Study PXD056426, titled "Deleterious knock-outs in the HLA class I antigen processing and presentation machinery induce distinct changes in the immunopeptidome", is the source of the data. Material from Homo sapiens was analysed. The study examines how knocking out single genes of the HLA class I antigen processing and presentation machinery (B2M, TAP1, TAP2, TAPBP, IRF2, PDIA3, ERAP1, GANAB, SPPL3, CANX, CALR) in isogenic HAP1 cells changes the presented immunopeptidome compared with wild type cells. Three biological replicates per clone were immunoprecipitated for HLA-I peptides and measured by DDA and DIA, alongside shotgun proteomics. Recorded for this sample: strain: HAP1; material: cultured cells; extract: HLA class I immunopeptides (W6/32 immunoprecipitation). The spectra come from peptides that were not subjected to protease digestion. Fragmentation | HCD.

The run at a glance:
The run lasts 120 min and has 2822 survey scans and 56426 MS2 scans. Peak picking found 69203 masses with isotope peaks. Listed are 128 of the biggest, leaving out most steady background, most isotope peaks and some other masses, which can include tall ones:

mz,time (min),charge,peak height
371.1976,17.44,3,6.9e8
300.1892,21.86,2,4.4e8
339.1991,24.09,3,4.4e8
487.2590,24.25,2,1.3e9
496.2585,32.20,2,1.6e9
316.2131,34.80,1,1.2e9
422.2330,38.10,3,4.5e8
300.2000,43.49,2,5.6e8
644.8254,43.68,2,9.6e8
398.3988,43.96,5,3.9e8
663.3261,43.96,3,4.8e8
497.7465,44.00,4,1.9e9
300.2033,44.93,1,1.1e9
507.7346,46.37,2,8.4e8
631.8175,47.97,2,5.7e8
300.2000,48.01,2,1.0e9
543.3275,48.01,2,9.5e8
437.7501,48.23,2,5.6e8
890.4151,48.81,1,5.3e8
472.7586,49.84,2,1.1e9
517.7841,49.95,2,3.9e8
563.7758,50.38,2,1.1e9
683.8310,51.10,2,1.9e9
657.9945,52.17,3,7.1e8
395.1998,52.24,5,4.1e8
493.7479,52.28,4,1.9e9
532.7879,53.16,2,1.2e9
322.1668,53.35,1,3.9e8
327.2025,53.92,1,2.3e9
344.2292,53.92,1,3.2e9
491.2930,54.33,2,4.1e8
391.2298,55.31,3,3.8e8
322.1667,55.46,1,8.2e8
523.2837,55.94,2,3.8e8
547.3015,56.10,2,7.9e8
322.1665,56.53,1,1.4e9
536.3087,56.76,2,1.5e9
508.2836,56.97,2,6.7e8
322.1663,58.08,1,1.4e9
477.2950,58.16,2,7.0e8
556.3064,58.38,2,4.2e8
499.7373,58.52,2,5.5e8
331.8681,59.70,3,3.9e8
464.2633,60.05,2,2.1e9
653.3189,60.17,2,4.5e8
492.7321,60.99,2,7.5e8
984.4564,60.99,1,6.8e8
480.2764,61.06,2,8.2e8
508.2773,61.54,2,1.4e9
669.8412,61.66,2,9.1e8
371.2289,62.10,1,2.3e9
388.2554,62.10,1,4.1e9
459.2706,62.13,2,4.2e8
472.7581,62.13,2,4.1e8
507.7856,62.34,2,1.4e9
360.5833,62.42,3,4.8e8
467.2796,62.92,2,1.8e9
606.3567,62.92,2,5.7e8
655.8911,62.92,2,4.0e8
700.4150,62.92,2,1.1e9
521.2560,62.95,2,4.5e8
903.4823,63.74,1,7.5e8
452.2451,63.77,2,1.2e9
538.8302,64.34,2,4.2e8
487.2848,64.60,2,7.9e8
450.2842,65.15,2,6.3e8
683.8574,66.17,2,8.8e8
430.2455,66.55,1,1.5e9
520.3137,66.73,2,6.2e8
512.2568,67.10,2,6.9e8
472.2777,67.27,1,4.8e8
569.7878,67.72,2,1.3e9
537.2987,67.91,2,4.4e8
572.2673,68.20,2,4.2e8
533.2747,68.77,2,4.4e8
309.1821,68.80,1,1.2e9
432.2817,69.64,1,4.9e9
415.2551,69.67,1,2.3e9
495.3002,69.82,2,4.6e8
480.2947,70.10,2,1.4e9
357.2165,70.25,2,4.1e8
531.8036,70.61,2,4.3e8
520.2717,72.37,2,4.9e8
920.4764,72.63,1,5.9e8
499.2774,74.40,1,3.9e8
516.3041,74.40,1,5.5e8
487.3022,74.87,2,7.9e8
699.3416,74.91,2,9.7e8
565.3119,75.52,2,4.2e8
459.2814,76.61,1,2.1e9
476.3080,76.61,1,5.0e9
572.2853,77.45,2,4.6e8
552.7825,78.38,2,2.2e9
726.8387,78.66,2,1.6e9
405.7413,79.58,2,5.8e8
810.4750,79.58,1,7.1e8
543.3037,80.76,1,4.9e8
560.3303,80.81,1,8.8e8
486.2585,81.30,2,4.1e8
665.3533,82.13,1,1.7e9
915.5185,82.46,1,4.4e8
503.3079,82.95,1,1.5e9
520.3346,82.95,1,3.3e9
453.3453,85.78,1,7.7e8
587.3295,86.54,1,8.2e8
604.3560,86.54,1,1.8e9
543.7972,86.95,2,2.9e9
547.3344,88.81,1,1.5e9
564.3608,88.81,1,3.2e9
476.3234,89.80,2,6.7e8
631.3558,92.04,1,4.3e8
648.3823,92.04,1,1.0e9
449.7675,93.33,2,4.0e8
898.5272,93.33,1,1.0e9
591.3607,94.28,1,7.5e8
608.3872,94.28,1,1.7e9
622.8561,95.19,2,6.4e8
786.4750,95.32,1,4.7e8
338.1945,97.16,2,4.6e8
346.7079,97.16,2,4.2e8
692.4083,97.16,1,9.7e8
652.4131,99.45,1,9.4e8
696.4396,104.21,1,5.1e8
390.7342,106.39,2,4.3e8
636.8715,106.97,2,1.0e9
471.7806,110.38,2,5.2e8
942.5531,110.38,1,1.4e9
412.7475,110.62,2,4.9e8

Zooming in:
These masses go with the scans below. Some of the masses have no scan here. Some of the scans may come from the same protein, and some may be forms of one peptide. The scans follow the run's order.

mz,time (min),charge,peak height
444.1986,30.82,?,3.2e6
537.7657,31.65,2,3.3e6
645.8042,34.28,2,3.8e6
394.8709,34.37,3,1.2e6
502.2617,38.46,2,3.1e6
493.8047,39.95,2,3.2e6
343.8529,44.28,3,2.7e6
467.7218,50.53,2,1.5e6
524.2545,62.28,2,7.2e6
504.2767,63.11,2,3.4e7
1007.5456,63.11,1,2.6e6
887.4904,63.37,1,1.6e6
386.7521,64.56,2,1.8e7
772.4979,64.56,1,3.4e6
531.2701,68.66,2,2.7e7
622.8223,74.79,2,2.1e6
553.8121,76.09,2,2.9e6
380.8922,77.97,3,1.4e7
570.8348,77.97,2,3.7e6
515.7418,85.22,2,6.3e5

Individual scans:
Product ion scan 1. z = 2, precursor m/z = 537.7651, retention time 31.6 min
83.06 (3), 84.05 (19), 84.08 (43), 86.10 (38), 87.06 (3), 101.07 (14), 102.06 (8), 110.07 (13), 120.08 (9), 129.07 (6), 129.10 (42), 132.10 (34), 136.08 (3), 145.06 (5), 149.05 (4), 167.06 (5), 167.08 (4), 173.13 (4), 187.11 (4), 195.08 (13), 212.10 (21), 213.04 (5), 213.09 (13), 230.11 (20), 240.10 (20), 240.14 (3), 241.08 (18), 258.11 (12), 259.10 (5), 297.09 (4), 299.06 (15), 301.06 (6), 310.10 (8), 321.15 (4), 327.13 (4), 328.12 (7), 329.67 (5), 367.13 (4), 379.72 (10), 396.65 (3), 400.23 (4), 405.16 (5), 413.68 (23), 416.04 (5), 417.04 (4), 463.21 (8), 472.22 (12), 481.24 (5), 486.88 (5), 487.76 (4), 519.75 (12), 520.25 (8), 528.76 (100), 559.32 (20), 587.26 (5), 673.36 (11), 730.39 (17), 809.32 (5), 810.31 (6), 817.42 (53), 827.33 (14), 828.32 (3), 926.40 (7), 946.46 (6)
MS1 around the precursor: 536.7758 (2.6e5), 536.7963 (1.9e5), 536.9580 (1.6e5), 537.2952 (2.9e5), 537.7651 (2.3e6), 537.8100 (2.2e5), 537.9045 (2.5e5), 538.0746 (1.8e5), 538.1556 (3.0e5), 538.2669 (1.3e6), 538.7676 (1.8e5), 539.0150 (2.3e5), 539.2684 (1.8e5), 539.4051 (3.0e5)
Marked peaks: 84.05 [imm E-18], 86.10 [imm L/I], 87.06 [imm N], 101.07 [a1], 102.06 [imm E], 132.10 [y1], 145.06 [SG internal], 230.11 [a2], 240.10 [b2-18], 241.08 [b2-17], 258.11 [b2], 259.10 [SGN internal], 327.13 [b3-18], 328.12 [b3-17], 413.68 [b8-18^2], 463.21 [b9-18^2], 472.22 [b9^2], 528.76 [precursor-18^2], 559.32 [y5], 673.36 [y6], 730.39 [y7], 817.42 [y8], 827.33 [b8-17], 926.40 [b9-17], 946.46 [y9]
Assignment: QESGNGRDVL
Certainty: firm, 99%
Protein: Transformation/transcription domain-associated protein (TRRAP, Q9Y4A5)

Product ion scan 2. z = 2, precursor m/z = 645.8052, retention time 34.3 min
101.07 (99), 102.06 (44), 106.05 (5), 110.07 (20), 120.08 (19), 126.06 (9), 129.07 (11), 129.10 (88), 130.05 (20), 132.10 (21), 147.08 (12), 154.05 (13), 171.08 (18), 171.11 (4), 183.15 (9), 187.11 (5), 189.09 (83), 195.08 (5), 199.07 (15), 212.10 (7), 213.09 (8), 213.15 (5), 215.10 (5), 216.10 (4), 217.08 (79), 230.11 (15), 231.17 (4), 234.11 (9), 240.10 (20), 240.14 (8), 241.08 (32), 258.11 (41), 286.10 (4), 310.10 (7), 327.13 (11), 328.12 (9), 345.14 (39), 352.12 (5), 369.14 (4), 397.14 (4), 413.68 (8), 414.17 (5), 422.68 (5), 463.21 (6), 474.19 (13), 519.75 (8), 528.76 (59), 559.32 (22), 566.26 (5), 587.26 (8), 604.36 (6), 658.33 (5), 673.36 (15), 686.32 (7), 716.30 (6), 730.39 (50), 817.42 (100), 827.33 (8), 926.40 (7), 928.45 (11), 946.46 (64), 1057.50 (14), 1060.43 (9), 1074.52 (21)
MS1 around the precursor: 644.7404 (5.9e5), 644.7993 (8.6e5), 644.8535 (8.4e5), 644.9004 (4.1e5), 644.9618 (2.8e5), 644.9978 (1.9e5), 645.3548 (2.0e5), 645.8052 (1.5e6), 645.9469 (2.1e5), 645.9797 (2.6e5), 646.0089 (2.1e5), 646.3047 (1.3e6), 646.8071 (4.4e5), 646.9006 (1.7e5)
Against scan 1, the neutral mass is about 216.08 Da heavier. Shared peaks include that scan's y1, y5, y6, y7, y8 and y9. Shifted by that mass: scan 1's b2 to 474.19 (b4 here).
Marked peaks: 101.07 [imm Q], 102.06 [imm E], 132.10 [y1], 187.11 [DV-28 internal], 189.09 [a2], 199.07 [b2-18], 215.10 [DV internal], 217.08 [b2], 230.11 [EQ-28 internal], 231.17 [y2], 240.10 [EQ-18 internal], 258.11 [EQ internal], 327.13 [b3-18], 328.12 [b3-17], 345.14 [b3], 474.19 [b4], 528.76 [y10-18^2], 559.32 [y5], 673.36 [y6], 730.39 [y7], 817.42 [y8], 928.45 [y9-18], 946.46 [y9], 1057.50 [y10-17], 1060.43 [b10], 1074.52 [y10]
Assignment: SEQESGNGRDVL
Certainty: firm, 99%
Protein: Transformation/transcription domain-associated protein (TRRAP, Q9Y4A5)

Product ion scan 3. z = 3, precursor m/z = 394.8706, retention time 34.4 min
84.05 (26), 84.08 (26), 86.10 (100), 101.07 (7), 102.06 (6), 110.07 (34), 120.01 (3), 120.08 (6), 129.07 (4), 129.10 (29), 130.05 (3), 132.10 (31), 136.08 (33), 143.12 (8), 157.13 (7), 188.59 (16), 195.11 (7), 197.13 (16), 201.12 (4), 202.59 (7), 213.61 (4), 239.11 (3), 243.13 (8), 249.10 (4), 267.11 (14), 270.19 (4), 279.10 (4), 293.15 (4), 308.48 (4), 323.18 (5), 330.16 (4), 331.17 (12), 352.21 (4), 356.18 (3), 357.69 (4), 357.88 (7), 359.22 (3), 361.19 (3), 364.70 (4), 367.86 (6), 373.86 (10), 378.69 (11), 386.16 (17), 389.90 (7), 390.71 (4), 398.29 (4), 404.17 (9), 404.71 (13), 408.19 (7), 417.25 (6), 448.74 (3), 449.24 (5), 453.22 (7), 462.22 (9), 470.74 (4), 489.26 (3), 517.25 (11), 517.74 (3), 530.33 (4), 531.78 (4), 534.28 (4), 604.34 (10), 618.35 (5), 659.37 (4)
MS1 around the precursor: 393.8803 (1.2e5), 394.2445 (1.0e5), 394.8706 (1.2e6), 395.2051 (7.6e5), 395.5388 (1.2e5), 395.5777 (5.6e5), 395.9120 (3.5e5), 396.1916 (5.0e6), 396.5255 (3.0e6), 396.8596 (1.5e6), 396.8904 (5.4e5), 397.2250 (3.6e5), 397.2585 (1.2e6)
Marked peaks: 84.05 [imm E-18], 84.08 [imm K-17], 86.10 [imm L/I], 101.07 [imm Q], 102.06 [imm E], 110.07 [imm H], 132.10 [y1], 136.08 [imm Y], 202.59 [b3^2], 239.11 [a2], 243.13 [y2-17], 249.10 [b2-18], 267.11 [b2], 279.10 [YD internal], 323.18 [b5^2], 386.16 [b3-18], 404.17 [b3], 404.71 [b6^2], 453.22 [b7-18^2], 462.22 [b7^2], 489.26 [a4], 517.25 [b4], 517.74 [b8-17^2]
Assignment: HEHLKYDQL
Certainty: firm, 99%
Protein: Rho GTPase-activating protein 8 (ARHGAP8, P85298)

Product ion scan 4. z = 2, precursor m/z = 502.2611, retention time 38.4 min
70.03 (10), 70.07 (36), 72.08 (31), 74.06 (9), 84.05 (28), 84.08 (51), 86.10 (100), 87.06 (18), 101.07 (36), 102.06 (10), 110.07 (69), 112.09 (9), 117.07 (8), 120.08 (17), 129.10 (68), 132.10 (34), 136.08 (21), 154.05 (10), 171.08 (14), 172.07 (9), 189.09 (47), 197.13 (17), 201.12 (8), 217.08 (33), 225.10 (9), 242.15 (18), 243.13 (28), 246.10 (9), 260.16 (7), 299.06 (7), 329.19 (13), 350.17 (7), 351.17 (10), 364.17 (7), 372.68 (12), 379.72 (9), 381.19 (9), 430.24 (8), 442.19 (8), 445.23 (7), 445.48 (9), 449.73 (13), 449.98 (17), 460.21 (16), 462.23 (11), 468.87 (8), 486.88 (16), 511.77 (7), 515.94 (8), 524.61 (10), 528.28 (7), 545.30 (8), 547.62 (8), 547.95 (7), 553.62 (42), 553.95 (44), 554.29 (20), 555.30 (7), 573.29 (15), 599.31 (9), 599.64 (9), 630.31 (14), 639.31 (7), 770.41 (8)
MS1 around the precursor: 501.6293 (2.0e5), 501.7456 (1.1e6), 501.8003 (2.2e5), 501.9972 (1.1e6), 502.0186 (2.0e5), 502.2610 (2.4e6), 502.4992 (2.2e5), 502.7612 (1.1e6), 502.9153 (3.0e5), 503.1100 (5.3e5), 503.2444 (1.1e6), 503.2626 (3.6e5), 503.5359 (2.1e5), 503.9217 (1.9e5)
Marked peaks: 84.05 [imm E-18], 84.08 [imm K-17], 86.10 [imm L/I], 87.06 [imm N], 101.07 [imm Q], 102.06 [imm E], 132.10 [y1], 189.09 [a2], 217.08 [b2], 242.15 [y2-18], 243.13 [y2-17], 260.16 [y2], 364.17 [b7-17^2], 372.68 [b7^2], 442.19 [b4-18], 449.73 [y8-18^2], 460.21 [b4], 545.30 [a5], 573.29 [b5], 630.31 [b6], 770.41 [y7-17]
Assignment: SEKDIGNQL
Certainty: firm, 99%
Protein: Transformation/transcription domain-associated protein (TRRAP, Q9Y4A5)

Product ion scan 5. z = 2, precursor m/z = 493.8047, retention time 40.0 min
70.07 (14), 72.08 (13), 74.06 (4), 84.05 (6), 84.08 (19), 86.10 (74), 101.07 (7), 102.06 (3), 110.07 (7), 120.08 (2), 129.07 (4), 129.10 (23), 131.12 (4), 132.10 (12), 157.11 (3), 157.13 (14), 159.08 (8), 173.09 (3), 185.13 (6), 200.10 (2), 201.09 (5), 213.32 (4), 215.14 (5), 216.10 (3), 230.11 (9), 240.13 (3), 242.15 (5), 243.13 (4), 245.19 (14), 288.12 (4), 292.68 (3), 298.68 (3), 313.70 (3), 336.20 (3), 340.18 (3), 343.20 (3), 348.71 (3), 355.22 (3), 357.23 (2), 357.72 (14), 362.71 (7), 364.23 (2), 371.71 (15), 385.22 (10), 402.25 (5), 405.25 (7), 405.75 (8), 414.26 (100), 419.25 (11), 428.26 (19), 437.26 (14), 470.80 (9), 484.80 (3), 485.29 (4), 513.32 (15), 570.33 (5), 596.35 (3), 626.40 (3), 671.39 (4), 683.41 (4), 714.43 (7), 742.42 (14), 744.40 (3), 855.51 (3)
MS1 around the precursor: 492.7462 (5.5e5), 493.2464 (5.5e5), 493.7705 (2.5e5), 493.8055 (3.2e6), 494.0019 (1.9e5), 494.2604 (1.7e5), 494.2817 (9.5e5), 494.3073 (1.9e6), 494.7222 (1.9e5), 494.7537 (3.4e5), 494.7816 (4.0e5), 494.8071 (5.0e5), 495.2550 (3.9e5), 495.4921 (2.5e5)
Marked peaks: 72.08 [imm V], 74.06 [imm T], 84.05 [imm E-18], 84.08 [imm K-17], 86.10 [imm L/I], 102.06 [imm E], 132.10 [y1], 230.11 [TGA internal], 242.15 [GAL internal], 245.19 [y2], 298.68 [b5-18^2], 336.20 [b6^2], 343.20 [TGAL internal], 357.23 [a3], 362.71 [b7-18^2], 371.71 [b7^2], 385.22 [b3], 419.25 [b8-18^2], 428.26 [b8^2], 484.80 [precursor-18^2], 485.29 [precursor-17^2], 513.32 [b4], 596.35 [b5-18], 671.39 [b6], 714.43 [a7], 742.42 [b7], 855.51 [b8]
Assignment: REVKTGALL
Certainty: firm, 99%
Protein: Transformation/transcription domain-associated protein (TRRAP, Q9Y4A5)

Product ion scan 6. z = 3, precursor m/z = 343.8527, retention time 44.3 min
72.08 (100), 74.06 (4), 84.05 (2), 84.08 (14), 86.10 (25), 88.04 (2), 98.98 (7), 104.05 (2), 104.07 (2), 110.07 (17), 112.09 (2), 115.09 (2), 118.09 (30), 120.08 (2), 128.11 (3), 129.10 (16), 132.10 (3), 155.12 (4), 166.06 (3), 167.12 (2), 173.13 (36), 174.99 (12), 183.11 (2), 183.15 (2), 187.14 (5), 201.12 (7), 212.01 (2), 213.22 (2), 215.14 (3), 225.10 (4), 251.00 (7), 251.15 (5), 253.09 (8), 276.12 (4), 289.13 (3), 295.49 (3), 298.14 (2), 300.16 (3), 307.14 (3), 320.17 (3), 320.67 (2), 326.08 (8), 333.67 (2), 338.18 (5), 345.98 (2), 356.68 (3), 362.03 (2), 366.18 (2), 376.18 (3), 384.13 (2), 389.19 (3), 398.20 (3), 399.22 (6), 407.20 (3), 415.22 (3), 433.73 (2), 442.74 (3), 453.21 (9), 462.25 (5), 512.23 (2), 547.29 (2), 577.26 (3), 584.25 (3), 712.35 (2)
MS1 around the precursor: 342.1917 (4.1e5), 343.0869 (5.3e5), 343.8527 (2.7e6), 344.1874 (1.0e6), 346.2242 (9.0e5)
Marked peaks: 72.08 [imm V], 74.06 [imm T], 84.08 [imm K-17], 86.10 [imm L/I], 88.04 [imm D], 104.05 [imm M], 110.07 [imm H], 118.09 [y1], 173.13 [a2], 183.11 [b2-18], 201.12 [b2], 215.14 [y4-17^2], 225.10 [HD-28 internal], 251.15 [LH internal], 253.09 [HD internal], 320.17 [b3-18], 338.18 [b3], 356.68 [b6^2], 366.18 [LHD internal], 384.13 [HDM internal], 398.20 [b7-18^2], 407.20 [b7^2], 415.22 [y7^2], 453.21 [b4], 512.23 [HDMK internal], 584.25 [b5], 712.35 [b6]
Assignment: SLHDMKTVV
Certainty: firm, 99%
Protein: Transformation/transcription domain-associated protein (TRRAP, Q9Y4A5)

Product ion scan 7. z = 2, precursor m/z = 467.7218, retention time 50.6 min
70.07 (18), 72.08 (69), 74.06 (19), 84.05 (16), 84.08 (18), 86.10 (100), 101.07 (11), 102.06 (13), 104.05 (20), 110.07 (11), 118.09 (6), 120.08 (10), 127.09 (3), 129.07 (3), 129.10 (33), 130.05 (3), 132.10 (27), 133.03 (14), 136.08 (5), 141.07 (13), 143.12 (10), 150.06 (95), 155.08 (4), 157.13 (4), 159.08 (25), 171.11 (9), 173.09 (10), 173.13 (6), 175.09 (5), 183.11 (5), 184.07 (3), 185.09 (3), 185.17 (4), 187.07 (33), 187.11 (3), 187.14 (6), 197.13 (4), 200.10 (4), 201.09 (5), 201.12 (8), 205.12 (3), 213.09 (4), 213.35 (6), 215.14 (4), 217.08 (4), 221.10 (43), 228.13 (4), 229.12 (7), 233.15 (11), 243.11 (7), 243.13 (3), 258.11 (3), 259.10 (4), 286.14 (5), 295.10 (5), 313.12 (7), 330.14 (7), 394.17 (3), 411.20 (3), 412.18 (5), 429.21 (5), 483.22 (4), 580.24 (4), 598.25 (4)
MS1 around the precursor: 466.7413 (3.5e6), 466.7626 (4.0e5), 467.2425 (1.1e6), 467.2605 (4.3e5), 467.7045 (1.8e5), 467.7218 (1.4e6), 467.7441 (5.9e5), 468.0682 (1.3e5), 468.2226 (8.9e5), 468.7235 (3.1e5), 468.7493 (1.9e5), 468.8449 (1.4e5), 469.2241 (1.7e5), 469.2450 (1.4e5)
Marked peaks: 72.08 [imm V], 84.05 [imm E-18], 102.06 [imm E], 104.05 [imm M], 150.06 [y1], 159.08 [a2], 187.07 [b2], 221.10 [y2], 228.13 [GAV internal], 243.11 [NGA internal], 259.10 [SNG internal], 286.14 [b3], 330.14 [SNGA internal], 598.25 [b7-17]
Assignment: GEVSNGAVAM
Certainty: good, 90%
Protein: Transformation/transcription domain-associated protein (TRRAP, Q9Y4A5)

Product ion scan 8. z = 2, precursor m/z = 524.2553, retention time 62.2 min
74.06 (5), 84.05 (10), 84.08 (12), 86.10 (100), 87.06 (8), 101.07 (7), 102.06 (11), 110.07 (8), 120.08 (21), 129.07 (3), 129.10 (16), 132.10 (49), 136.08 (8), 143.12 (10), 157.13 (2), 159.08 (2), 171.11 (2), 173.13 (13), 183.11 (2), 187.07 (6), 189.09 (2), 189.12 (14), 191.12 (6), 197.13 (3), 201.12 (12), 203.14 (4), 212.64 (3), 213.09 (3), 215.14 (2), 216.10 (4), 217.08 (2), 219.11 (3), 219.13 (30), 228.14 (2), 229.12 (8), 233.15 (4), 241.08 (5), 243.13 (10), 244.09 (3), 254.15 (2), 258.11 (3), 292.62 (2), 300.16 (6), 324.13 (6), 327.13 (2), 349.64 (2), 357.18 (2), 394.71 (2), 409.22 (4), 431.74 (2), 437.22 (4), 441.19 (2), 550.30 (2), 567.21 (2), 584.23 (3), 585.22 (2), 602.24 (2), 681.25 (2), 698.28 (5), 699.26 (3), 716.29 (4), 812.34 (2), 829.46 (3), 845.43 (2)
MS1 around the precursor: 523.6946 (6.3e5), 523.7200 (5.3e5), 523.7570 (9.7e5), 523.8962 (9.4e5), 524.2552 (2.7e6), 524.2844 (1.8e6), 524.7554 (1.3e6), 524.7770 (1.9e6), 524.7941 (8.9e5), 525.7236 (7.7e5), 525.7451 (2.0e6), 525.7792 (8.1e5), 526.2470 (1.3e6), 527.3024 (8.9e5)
Marked peaks: 74.06 [imm T], 84.05 [imm E-18], 86.10 [imm L/I], 87.06 [imm N], 101.07 [a1], 102.06 [imm E], 132.10 [y1], 201.12 [y2-18], 216.10 [NT internal], 219.13 [y2], 228.14 [NI internal], 241.08 [b2-17], 244.09 [EN internal], 258.11 [b2], 584.23 [b5-18], 585.22 [b5-17], 602.24 [b5], 698.28 [b6-18], 699.26 [b6-17], 716.29 [b6], 812.34 [b7-17]
Assignment: QEENTNISL
Certainty: firm, 99%
Protein: PDZ domain-containing protein 4 (PDZD4, Q76G19)

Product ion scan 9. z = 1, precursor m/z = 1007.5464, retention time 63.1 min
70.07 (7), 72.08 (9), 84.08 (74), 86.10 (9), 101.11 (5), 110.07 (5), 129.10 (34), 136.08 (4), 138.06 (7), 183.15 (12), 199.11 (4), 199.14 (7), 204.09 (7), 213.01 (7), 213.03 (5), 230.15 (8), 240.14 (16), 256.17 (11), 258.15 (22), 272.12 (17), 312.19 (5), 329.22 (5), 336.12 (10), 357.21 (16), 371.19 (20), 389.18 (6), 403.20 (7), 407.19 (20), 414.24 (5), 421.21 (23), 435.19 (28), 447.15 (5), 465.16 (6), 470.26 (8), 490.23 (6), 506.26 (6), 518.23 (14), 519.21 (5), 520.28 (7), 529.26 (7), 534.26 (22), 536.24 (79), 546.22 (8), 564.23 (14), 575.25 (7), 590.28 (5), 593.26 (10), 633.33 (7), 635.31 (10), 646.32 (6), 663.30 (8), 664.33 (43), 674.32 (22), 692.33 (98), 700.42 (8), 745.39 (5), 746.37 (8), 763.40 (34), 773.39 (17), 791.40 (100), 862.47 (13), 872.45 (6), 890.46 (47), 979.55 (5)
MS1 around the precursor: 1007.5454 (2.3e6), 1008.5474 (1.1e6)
Marked peaks: 72.08 [imm V], 84.08 [imm K-17], 101.11 [a1], 136.08 [imm Y], 199.14 [y2-18], 230.15 [a2], 256.17 [GVV internal], 258.15 [b2], 272.12 [DGV internal], 336.12 [YDG internal], 371.19 [DGVV internal], 421.21 [b3], 435.19 [YDGV internal], 465.16 [EYDG internal], 518.23 [b4-18], 519.21 [b4-17], 536.24 [b4], 575.25 [b5-18], 593.26 [b5], 664.33 [a6], 674.32 [b6-18], 692.33 [b6], 763.40 [a7], 773.39 [b7-18], 791.40 [b7], 862.47 [a8], 872.45 [b8-18], 890.46 [b8]
Assignment: KEYDGVVVV
Certainty: firm, 99%
Protein: NADH-ubiquinone oxidoreductase chain 6 (MT-ND6, P03923)

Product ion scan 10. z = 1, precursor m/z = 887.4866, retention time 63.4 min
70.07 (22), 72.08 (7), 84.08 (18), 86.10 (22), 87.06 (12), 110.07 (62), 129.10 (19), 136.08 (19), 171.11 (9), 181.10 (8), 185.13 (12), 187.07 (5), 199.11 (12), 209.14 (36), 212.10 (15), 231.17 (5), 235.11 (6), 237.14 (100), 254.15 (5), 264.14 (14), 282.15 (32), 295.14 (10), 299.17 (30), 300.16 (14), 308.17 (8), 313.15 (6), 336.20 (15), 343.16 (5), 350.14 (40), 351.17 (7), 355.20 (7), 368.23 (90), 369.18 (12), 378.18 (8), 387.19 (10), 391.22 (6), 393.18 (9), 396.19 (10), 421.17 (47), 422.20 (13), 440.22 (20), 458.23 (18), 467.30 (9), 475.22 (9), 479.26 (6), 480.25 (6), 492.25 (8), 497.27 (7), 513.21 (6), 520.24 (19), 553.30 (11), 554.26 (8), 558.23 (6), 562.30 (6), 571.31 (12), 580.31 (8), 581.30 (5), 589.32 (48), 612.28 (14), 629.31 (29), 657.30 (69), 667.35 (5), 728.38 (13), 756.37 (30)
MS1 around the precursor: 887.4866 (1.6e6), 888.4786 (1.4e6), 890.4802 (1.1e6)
Marked peaks: 70.07 [imm P], 86.10 [imm L/I], 87.06 [imm N], 185.13 [b2], 299.17 [b3], 391.22 [y4], 479.26 [b5-18], 480.25 [b5-17], 497.27 [b5], 571.31 [y6-18], 580.31 [b6-18], 581.30 [b6-17], 589.32 [y6], 667.35 [b7-18]
Assignment: LANPTTSAL
Certainty: good, 90%
Protein: Transformation/transcription domain-associated protein (TRRAP, Q9Y4A5)
Apparently also in the isolation window: GEYAVHVL [z=1] - 187.07 [b2], 231.17 [y2], 350.14 [b3], 368.23 [y3], 421.17 [b4], 467.30 [y4], 520.24 [b5], 657.30 [b6], 756.37 [b7]

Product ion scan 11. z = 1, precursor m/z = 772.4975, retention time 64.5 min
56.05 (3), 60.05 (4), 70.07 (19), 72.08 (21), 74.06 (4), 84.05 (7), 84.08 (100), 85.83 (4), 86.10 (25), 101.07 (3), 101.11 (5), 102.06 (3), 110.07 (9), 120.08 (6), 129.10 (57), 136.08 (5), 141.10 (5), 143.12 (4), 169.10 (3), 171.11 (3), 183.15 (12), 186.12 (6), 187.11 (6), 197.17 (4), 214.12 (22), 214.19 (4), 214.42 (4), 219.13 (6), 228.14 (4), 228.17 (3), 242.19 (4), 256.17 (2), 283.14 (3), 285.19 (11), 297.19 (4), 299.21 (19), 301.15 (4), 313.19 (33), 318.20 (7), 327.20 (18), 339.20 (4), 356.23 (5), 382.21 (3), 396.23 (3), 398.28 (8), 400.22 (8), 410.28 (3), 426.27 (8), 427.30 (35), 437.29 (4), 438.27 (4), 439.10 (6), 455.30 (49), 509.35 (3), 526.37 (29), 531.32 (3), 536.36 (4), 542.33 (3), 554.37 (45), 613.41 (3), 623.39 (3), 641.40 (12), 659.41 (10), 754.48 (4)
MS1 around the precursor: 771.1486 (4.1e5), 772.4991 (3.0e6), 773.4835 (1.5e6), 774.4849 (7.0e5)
Marked peaks: 60.05 [imm S], 72.08 [imm V], 84.08 [imm K-17], 86.10 [imm L/I], 101.11 [a1], 214.12 [GGV internal], 214.19 [a2], 219.13 [y2], 228.14 [LGG internal], 242.19 [b2], 256.17 [GVV internal], 299.21 [b3], 313.19 [GGVV internal], 318.20 [y3], 327.20 [LGGV internal], 339.20 [b4-17], 356.23 [b4], 427.30 [a5], 437.29 [b5-18], 438.27 [b5-17], 455.30 [b5], 526.37 [a6], 531.32 [y6], 536.36 [b6-18], 554.37 [b6], 613.41 [a7], 623.39 [b7-18], 641.40 [b7], 754.48 [precursor-18]
Assignment: KLGGVVSI
Certainty: firm, 99%
Protein: Transformation/transcription domain-associated protein (TRRAP, Q9Y4A5)

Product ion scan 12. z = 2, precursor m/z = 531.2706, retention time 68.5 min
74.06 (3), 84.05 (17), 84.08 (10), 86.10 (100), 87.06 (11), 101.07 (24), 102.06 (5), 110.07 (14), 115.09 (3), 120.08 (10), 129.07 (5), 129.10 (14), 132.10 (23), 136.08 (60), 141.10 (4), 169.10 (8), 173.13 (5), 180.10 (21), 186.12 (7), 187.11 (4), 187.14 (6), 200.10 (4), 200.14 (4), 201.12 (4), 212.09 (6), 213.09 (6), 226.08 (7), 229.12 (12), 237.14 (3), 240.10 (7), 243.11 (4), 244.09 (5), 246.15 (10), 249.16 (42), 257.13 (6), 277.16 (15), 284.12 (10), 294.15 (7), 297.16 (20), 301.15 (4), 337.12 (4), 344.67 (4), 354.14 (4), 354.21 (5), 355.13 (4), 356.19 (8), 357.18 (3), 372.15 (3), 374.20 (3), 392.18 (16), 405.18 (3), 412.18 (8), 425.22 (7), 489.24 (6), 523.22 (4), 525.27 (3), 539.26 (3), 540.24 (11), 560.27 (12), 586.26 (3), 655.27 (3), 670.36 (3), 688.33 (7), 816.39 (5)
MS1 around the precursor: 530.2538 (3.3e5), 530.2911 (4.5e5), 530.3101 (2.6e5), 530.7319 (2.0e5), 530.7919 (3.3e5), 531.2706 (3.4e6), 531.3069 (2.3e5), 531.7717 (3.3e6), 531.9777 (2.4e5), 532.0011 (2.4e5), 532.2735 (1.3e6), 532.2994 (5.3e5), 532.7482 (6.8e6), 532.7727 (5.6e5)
Marked peaks: -
Assignment: none found

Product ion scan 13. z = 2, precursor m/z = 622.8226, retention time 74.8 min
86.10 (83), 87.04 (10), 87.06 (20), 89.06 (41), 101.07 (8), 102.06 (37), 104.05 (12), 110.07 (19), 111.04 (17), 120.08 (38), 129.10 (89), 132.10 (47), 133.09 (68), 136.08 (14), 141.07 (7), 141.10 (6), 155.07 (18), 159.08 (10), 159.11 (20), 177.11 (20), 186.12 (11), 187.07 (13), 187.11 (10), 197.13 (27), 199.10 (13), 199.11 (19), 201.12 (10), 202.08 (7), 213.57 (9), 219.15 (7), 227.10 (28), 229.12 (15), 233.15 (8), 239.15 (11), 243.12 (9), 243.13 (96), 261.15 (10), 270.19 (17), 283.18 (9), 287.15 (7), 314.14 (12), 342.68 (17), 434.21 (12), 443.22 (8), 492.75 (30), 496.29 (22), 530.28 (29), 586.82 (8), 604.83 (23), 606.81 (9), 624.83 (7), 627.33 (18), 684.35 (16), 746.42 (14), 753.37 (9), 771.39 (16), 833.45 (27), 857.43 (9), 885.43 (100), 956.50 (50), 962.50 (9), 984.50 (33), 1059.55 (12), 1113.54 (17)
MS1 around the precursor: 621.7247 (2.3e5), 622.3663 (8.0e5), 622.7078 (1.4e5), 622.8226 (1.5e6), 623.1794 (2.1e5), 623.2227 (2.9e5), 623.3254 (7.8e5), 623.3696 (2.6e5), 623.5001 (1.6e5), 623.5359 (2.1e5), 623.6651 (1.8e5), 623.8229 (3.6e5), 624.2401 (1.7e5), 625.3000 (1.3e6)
Marked peaks: 86.10 [imm L/I], 87.06 [imm N], 102.06 [imm E], 104.05 [imm M], 132.10 [y1], 243.13 [y2-18], 261.15 [y2], 270.19 [b2], 342.68 [b6^2], 434.21 [b8-18^2], 443.22 [b8^2], 492.75 [b9^2], 496.29 [b4], 627.33 [b5], 684.35 [b6], 753.37 [b7-18], 771.39 [b7], 857.43 [a8], 885.43 [b8], 956.50 [a9], 984.50 [b9], 1113.54 [b10]
Assignment: RLPEMGSNVEL
Certainty: firm, 99%
Protein: Transformation/transcription domain-associated protein (TRRAP, Q9Y4A5)

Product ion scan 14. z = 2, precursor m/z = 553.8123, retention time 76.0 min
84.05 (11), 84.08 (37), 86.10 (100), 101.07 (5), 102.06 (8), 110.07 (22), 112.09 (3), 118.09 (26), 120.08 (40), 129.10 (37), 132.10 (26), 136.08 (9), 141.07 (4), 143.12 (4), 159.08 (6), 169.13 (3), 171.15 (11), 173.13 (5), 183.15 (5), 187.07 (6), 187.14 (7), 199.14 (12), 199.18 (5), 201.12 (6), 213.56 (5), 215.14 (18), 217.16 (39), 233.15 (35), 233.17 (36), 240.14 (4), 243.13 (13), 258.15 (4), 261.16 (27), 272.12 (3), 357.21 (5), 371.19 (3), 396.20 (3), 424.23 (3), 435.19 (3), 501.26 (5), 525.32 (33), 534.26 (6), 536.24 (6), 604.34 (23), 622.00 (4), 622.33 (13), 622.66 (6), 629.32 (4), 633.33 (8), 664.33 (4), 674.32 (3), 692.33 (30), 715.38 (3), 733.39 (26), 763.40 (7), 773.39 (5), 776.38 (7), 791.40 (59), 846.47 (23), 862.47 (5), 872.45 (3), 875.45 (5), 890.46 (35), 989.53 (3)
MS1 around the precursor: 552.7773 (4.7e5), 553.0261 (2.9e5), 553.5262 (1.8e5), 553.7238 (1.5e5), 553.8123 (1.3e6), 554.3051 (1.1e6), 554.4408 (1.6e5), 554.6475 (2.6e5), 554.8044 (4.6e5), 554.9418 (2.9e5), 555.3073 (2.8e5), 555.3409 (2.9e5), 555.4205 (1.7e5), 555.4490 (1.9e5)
Relative to scan 9, the neutral mass is about 99.07 Da heavier. Recurring here: that scan's b2, b4, b6, b7 and b8.
Marked peaks: 84.05 [imm E-18], 84.08 [imm K-17], 102.06 [imm E], 118.09 [y1], 136.08 [imm Y], 199.14 [y2-18], 217.16 [y2], 240.14 [b2-18], 258.15 [b2], 272.12 [DGV internal], 371.19 [DGVV internal], 396.20 [b7^2], 435.19 [YDGV internal], 536.24 [b4], 664.33 [a6], 674.32 [b6-18], 692.33 [b6], 763.40 [a7], 773.39 [b7-18], 791.40 [b7], 862.47 [a8], 872.45 [b8-18], 890.46 [b8], 989.53 [b9]
Assignment: KEYDGVVVVV
Certainty: firm, 99%
Protein: NADH-ubiquinone oxidoreductase chain 6 (MT-ND6, P03923)

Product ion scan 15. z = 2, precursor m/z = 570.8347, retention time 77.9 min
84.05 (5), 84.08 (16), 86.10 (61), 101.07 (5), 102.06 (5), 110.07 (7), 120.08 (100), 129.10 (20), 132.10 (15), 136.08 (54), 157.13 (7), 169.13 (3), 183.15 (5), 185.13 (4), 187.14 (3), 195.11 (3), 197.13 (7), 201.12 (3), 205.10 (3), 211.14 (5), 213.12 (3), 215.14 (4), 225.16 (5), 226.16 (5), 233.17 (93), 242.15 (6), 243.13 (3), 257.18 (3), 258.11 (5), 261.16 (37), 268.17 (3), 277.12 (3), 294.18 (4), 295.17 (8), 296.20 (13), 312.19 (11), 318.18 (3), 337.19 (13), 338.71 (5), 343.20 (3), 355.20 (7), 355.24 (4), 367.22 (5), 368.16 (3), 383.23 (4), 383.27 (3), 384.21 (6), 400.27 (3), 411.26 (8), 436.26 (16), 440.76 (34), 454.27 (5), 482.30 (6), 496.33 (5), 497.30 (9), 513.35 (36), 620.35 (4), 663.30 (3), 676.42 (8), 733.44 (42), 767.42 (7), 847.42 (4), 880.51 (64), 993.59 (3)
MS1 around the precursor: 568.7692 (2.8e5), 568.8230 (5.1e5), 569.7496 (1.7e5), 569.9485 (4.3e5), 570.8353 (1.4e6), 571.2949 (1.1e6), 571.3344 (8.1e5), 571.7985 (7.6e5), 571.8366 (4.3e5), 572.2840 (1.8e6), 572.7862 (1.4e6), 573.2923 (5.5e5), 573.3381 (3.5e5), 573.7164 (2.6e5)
Marked peaks: 84.08 [imm K-17], 86.10 [imm L/I], 120.08 [imm F], 132.10 [y1], 136.08 [imm Y], 205.10 [FG internal], 226.16 [PK internal], 233.17 [a2], 257.18 [y4^2], 261.16 [b2], 318.18 [LFG internal], 338.71 [y5^2], 367.22 [y6^2], 368.16 [FGY internal], 440.76 [y7^2], 496.33 [y4-17], 497.30 [y8^2], 513.35 [y4], 676.42 [y5], 733.44 [y6], 880.51 [y7], 993.59 [y8]
Assignment: FLFGYPKRL
Certainty: firm, 99%
Protein: Melanoma-associated antigen F1 (MAGEF1, Q9HAY2)

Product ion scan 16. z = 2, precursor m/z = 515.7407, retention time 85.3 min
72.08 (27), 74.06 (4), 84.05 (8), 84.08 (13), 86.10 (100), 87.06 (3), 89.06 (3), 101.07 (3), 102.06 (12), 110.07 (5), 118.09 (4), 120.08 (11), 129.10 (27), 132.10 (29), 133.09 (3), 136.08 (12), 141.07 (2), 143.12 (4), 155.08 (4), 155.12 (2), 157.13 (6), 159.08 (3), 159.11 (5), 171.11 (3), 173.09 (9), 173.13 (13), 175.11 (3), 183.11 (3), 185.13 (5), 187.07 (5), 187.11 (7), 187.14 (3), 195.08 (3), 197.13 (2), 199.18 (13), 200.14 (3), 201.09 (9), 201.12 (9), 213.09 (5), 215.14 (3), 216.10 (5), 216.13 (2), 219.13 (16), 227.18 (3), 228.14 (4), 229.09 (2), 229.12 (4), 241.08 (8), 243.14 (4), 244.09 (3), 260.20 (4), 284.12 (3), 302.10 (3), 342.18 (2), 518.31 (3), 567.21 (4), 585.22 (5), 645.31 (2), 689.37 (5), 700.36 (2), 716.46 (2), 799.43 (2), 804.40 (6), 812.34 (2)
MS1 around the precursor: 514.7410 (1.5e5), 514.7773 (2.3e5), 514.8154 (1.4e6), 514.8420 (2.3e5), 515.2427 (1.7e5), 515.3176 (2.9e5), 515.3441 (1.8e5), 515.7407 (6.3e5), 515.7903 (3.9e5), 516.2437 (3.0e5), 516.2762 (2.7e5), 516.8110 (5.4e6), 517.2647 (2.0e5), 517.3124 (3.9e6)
Compared with scan 8, this peptide measures about 17.03 Da lighter. Shared peaks include scan 8's y1 and y2. Shifted by that mass: that scan's b2 to 241.08, b5 to 585.22.
Marked peaks: 74.06 [imm T], 84.05 [a1], 86.10 [imm L/I], 87.06 [imm N], 101.07 [imm Q], 102.06 [imm E], 132.10 [y1], 201.12 [y2-18], 213.09 [a2], 219.13 [y2], 241.08 [b2], 567.21 [b5-18], 585.22 [b5], 812.34 [b7]
Assignment: (pyro)-QEENTNISL
Certainty: firm, 99%
Protein: PDZ domain-containing protein 4 (PDZD4, Q76G19)

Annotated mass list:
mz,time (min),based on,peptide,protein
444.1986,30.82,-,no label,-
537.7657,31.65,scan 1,QESGNGRDVL,TRRAP
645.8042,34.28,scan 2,SEQESGNGRDVL,TRRAP
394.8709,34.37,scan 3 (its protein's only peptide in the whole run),HEHLKYDQL,ARHGAP8 (rests on one peptide)
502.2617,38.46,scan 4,SEKDIGNQL,TRRAP
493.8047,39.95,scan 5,REVKTGALL,TRRAP
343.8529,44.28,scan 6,SLHDMKTVV,TRRAP
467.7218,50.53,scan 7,GEVSNGAVAM,TRRAP
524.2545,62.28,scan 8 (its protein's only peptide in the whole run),QEENTNISL,PDZD4 (rests on one peptide)
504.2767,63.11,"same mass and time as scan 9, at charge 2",KEYDGVVVV,MT-ND6
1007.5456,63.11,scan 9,KEYDGVVVV,MT-ND6
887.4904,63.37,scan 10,LANPTTSAL,TRRAP
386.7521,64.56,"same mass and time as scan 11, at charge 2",KLGGVVSI,TRRAP
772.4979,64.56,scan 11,KLGGVVSI,TRRAP
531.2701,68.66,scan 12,no label,-
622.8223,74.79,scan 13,RLPEMGSNVEL,TRRAP
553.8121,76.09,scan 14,KEYDGVVVVV,MT-ND6
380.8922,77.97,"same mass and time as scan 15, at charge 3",FLFGYPKRL,MAGEF1
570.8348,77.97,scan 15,FLFGYPKRL,MAGEF1
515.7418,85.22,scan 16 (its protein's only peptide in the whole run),(pyro)-QEENTNISL,PDZD4 (rests on one peptide)

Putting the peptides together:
- Scans 1, 2, 4, 5, 6, 7, 10, 11 and 13: 9 peptides of Transformation/transcription domain-associated protein (TRRAP, Q9Y4A5). These scans cover residues 434-445, 676-684, 696-706, 1157-1164, 1196-1205, 2580-2588, 2603-2611 and 2963-2971 of its 3859 residues.
- Scans 9 and 14: 2 peptides of NADH-ubiquinone oxidoreductase chain 6 (MT-ND6, P03923). These scans cover residues 107-116 of its 174 residues.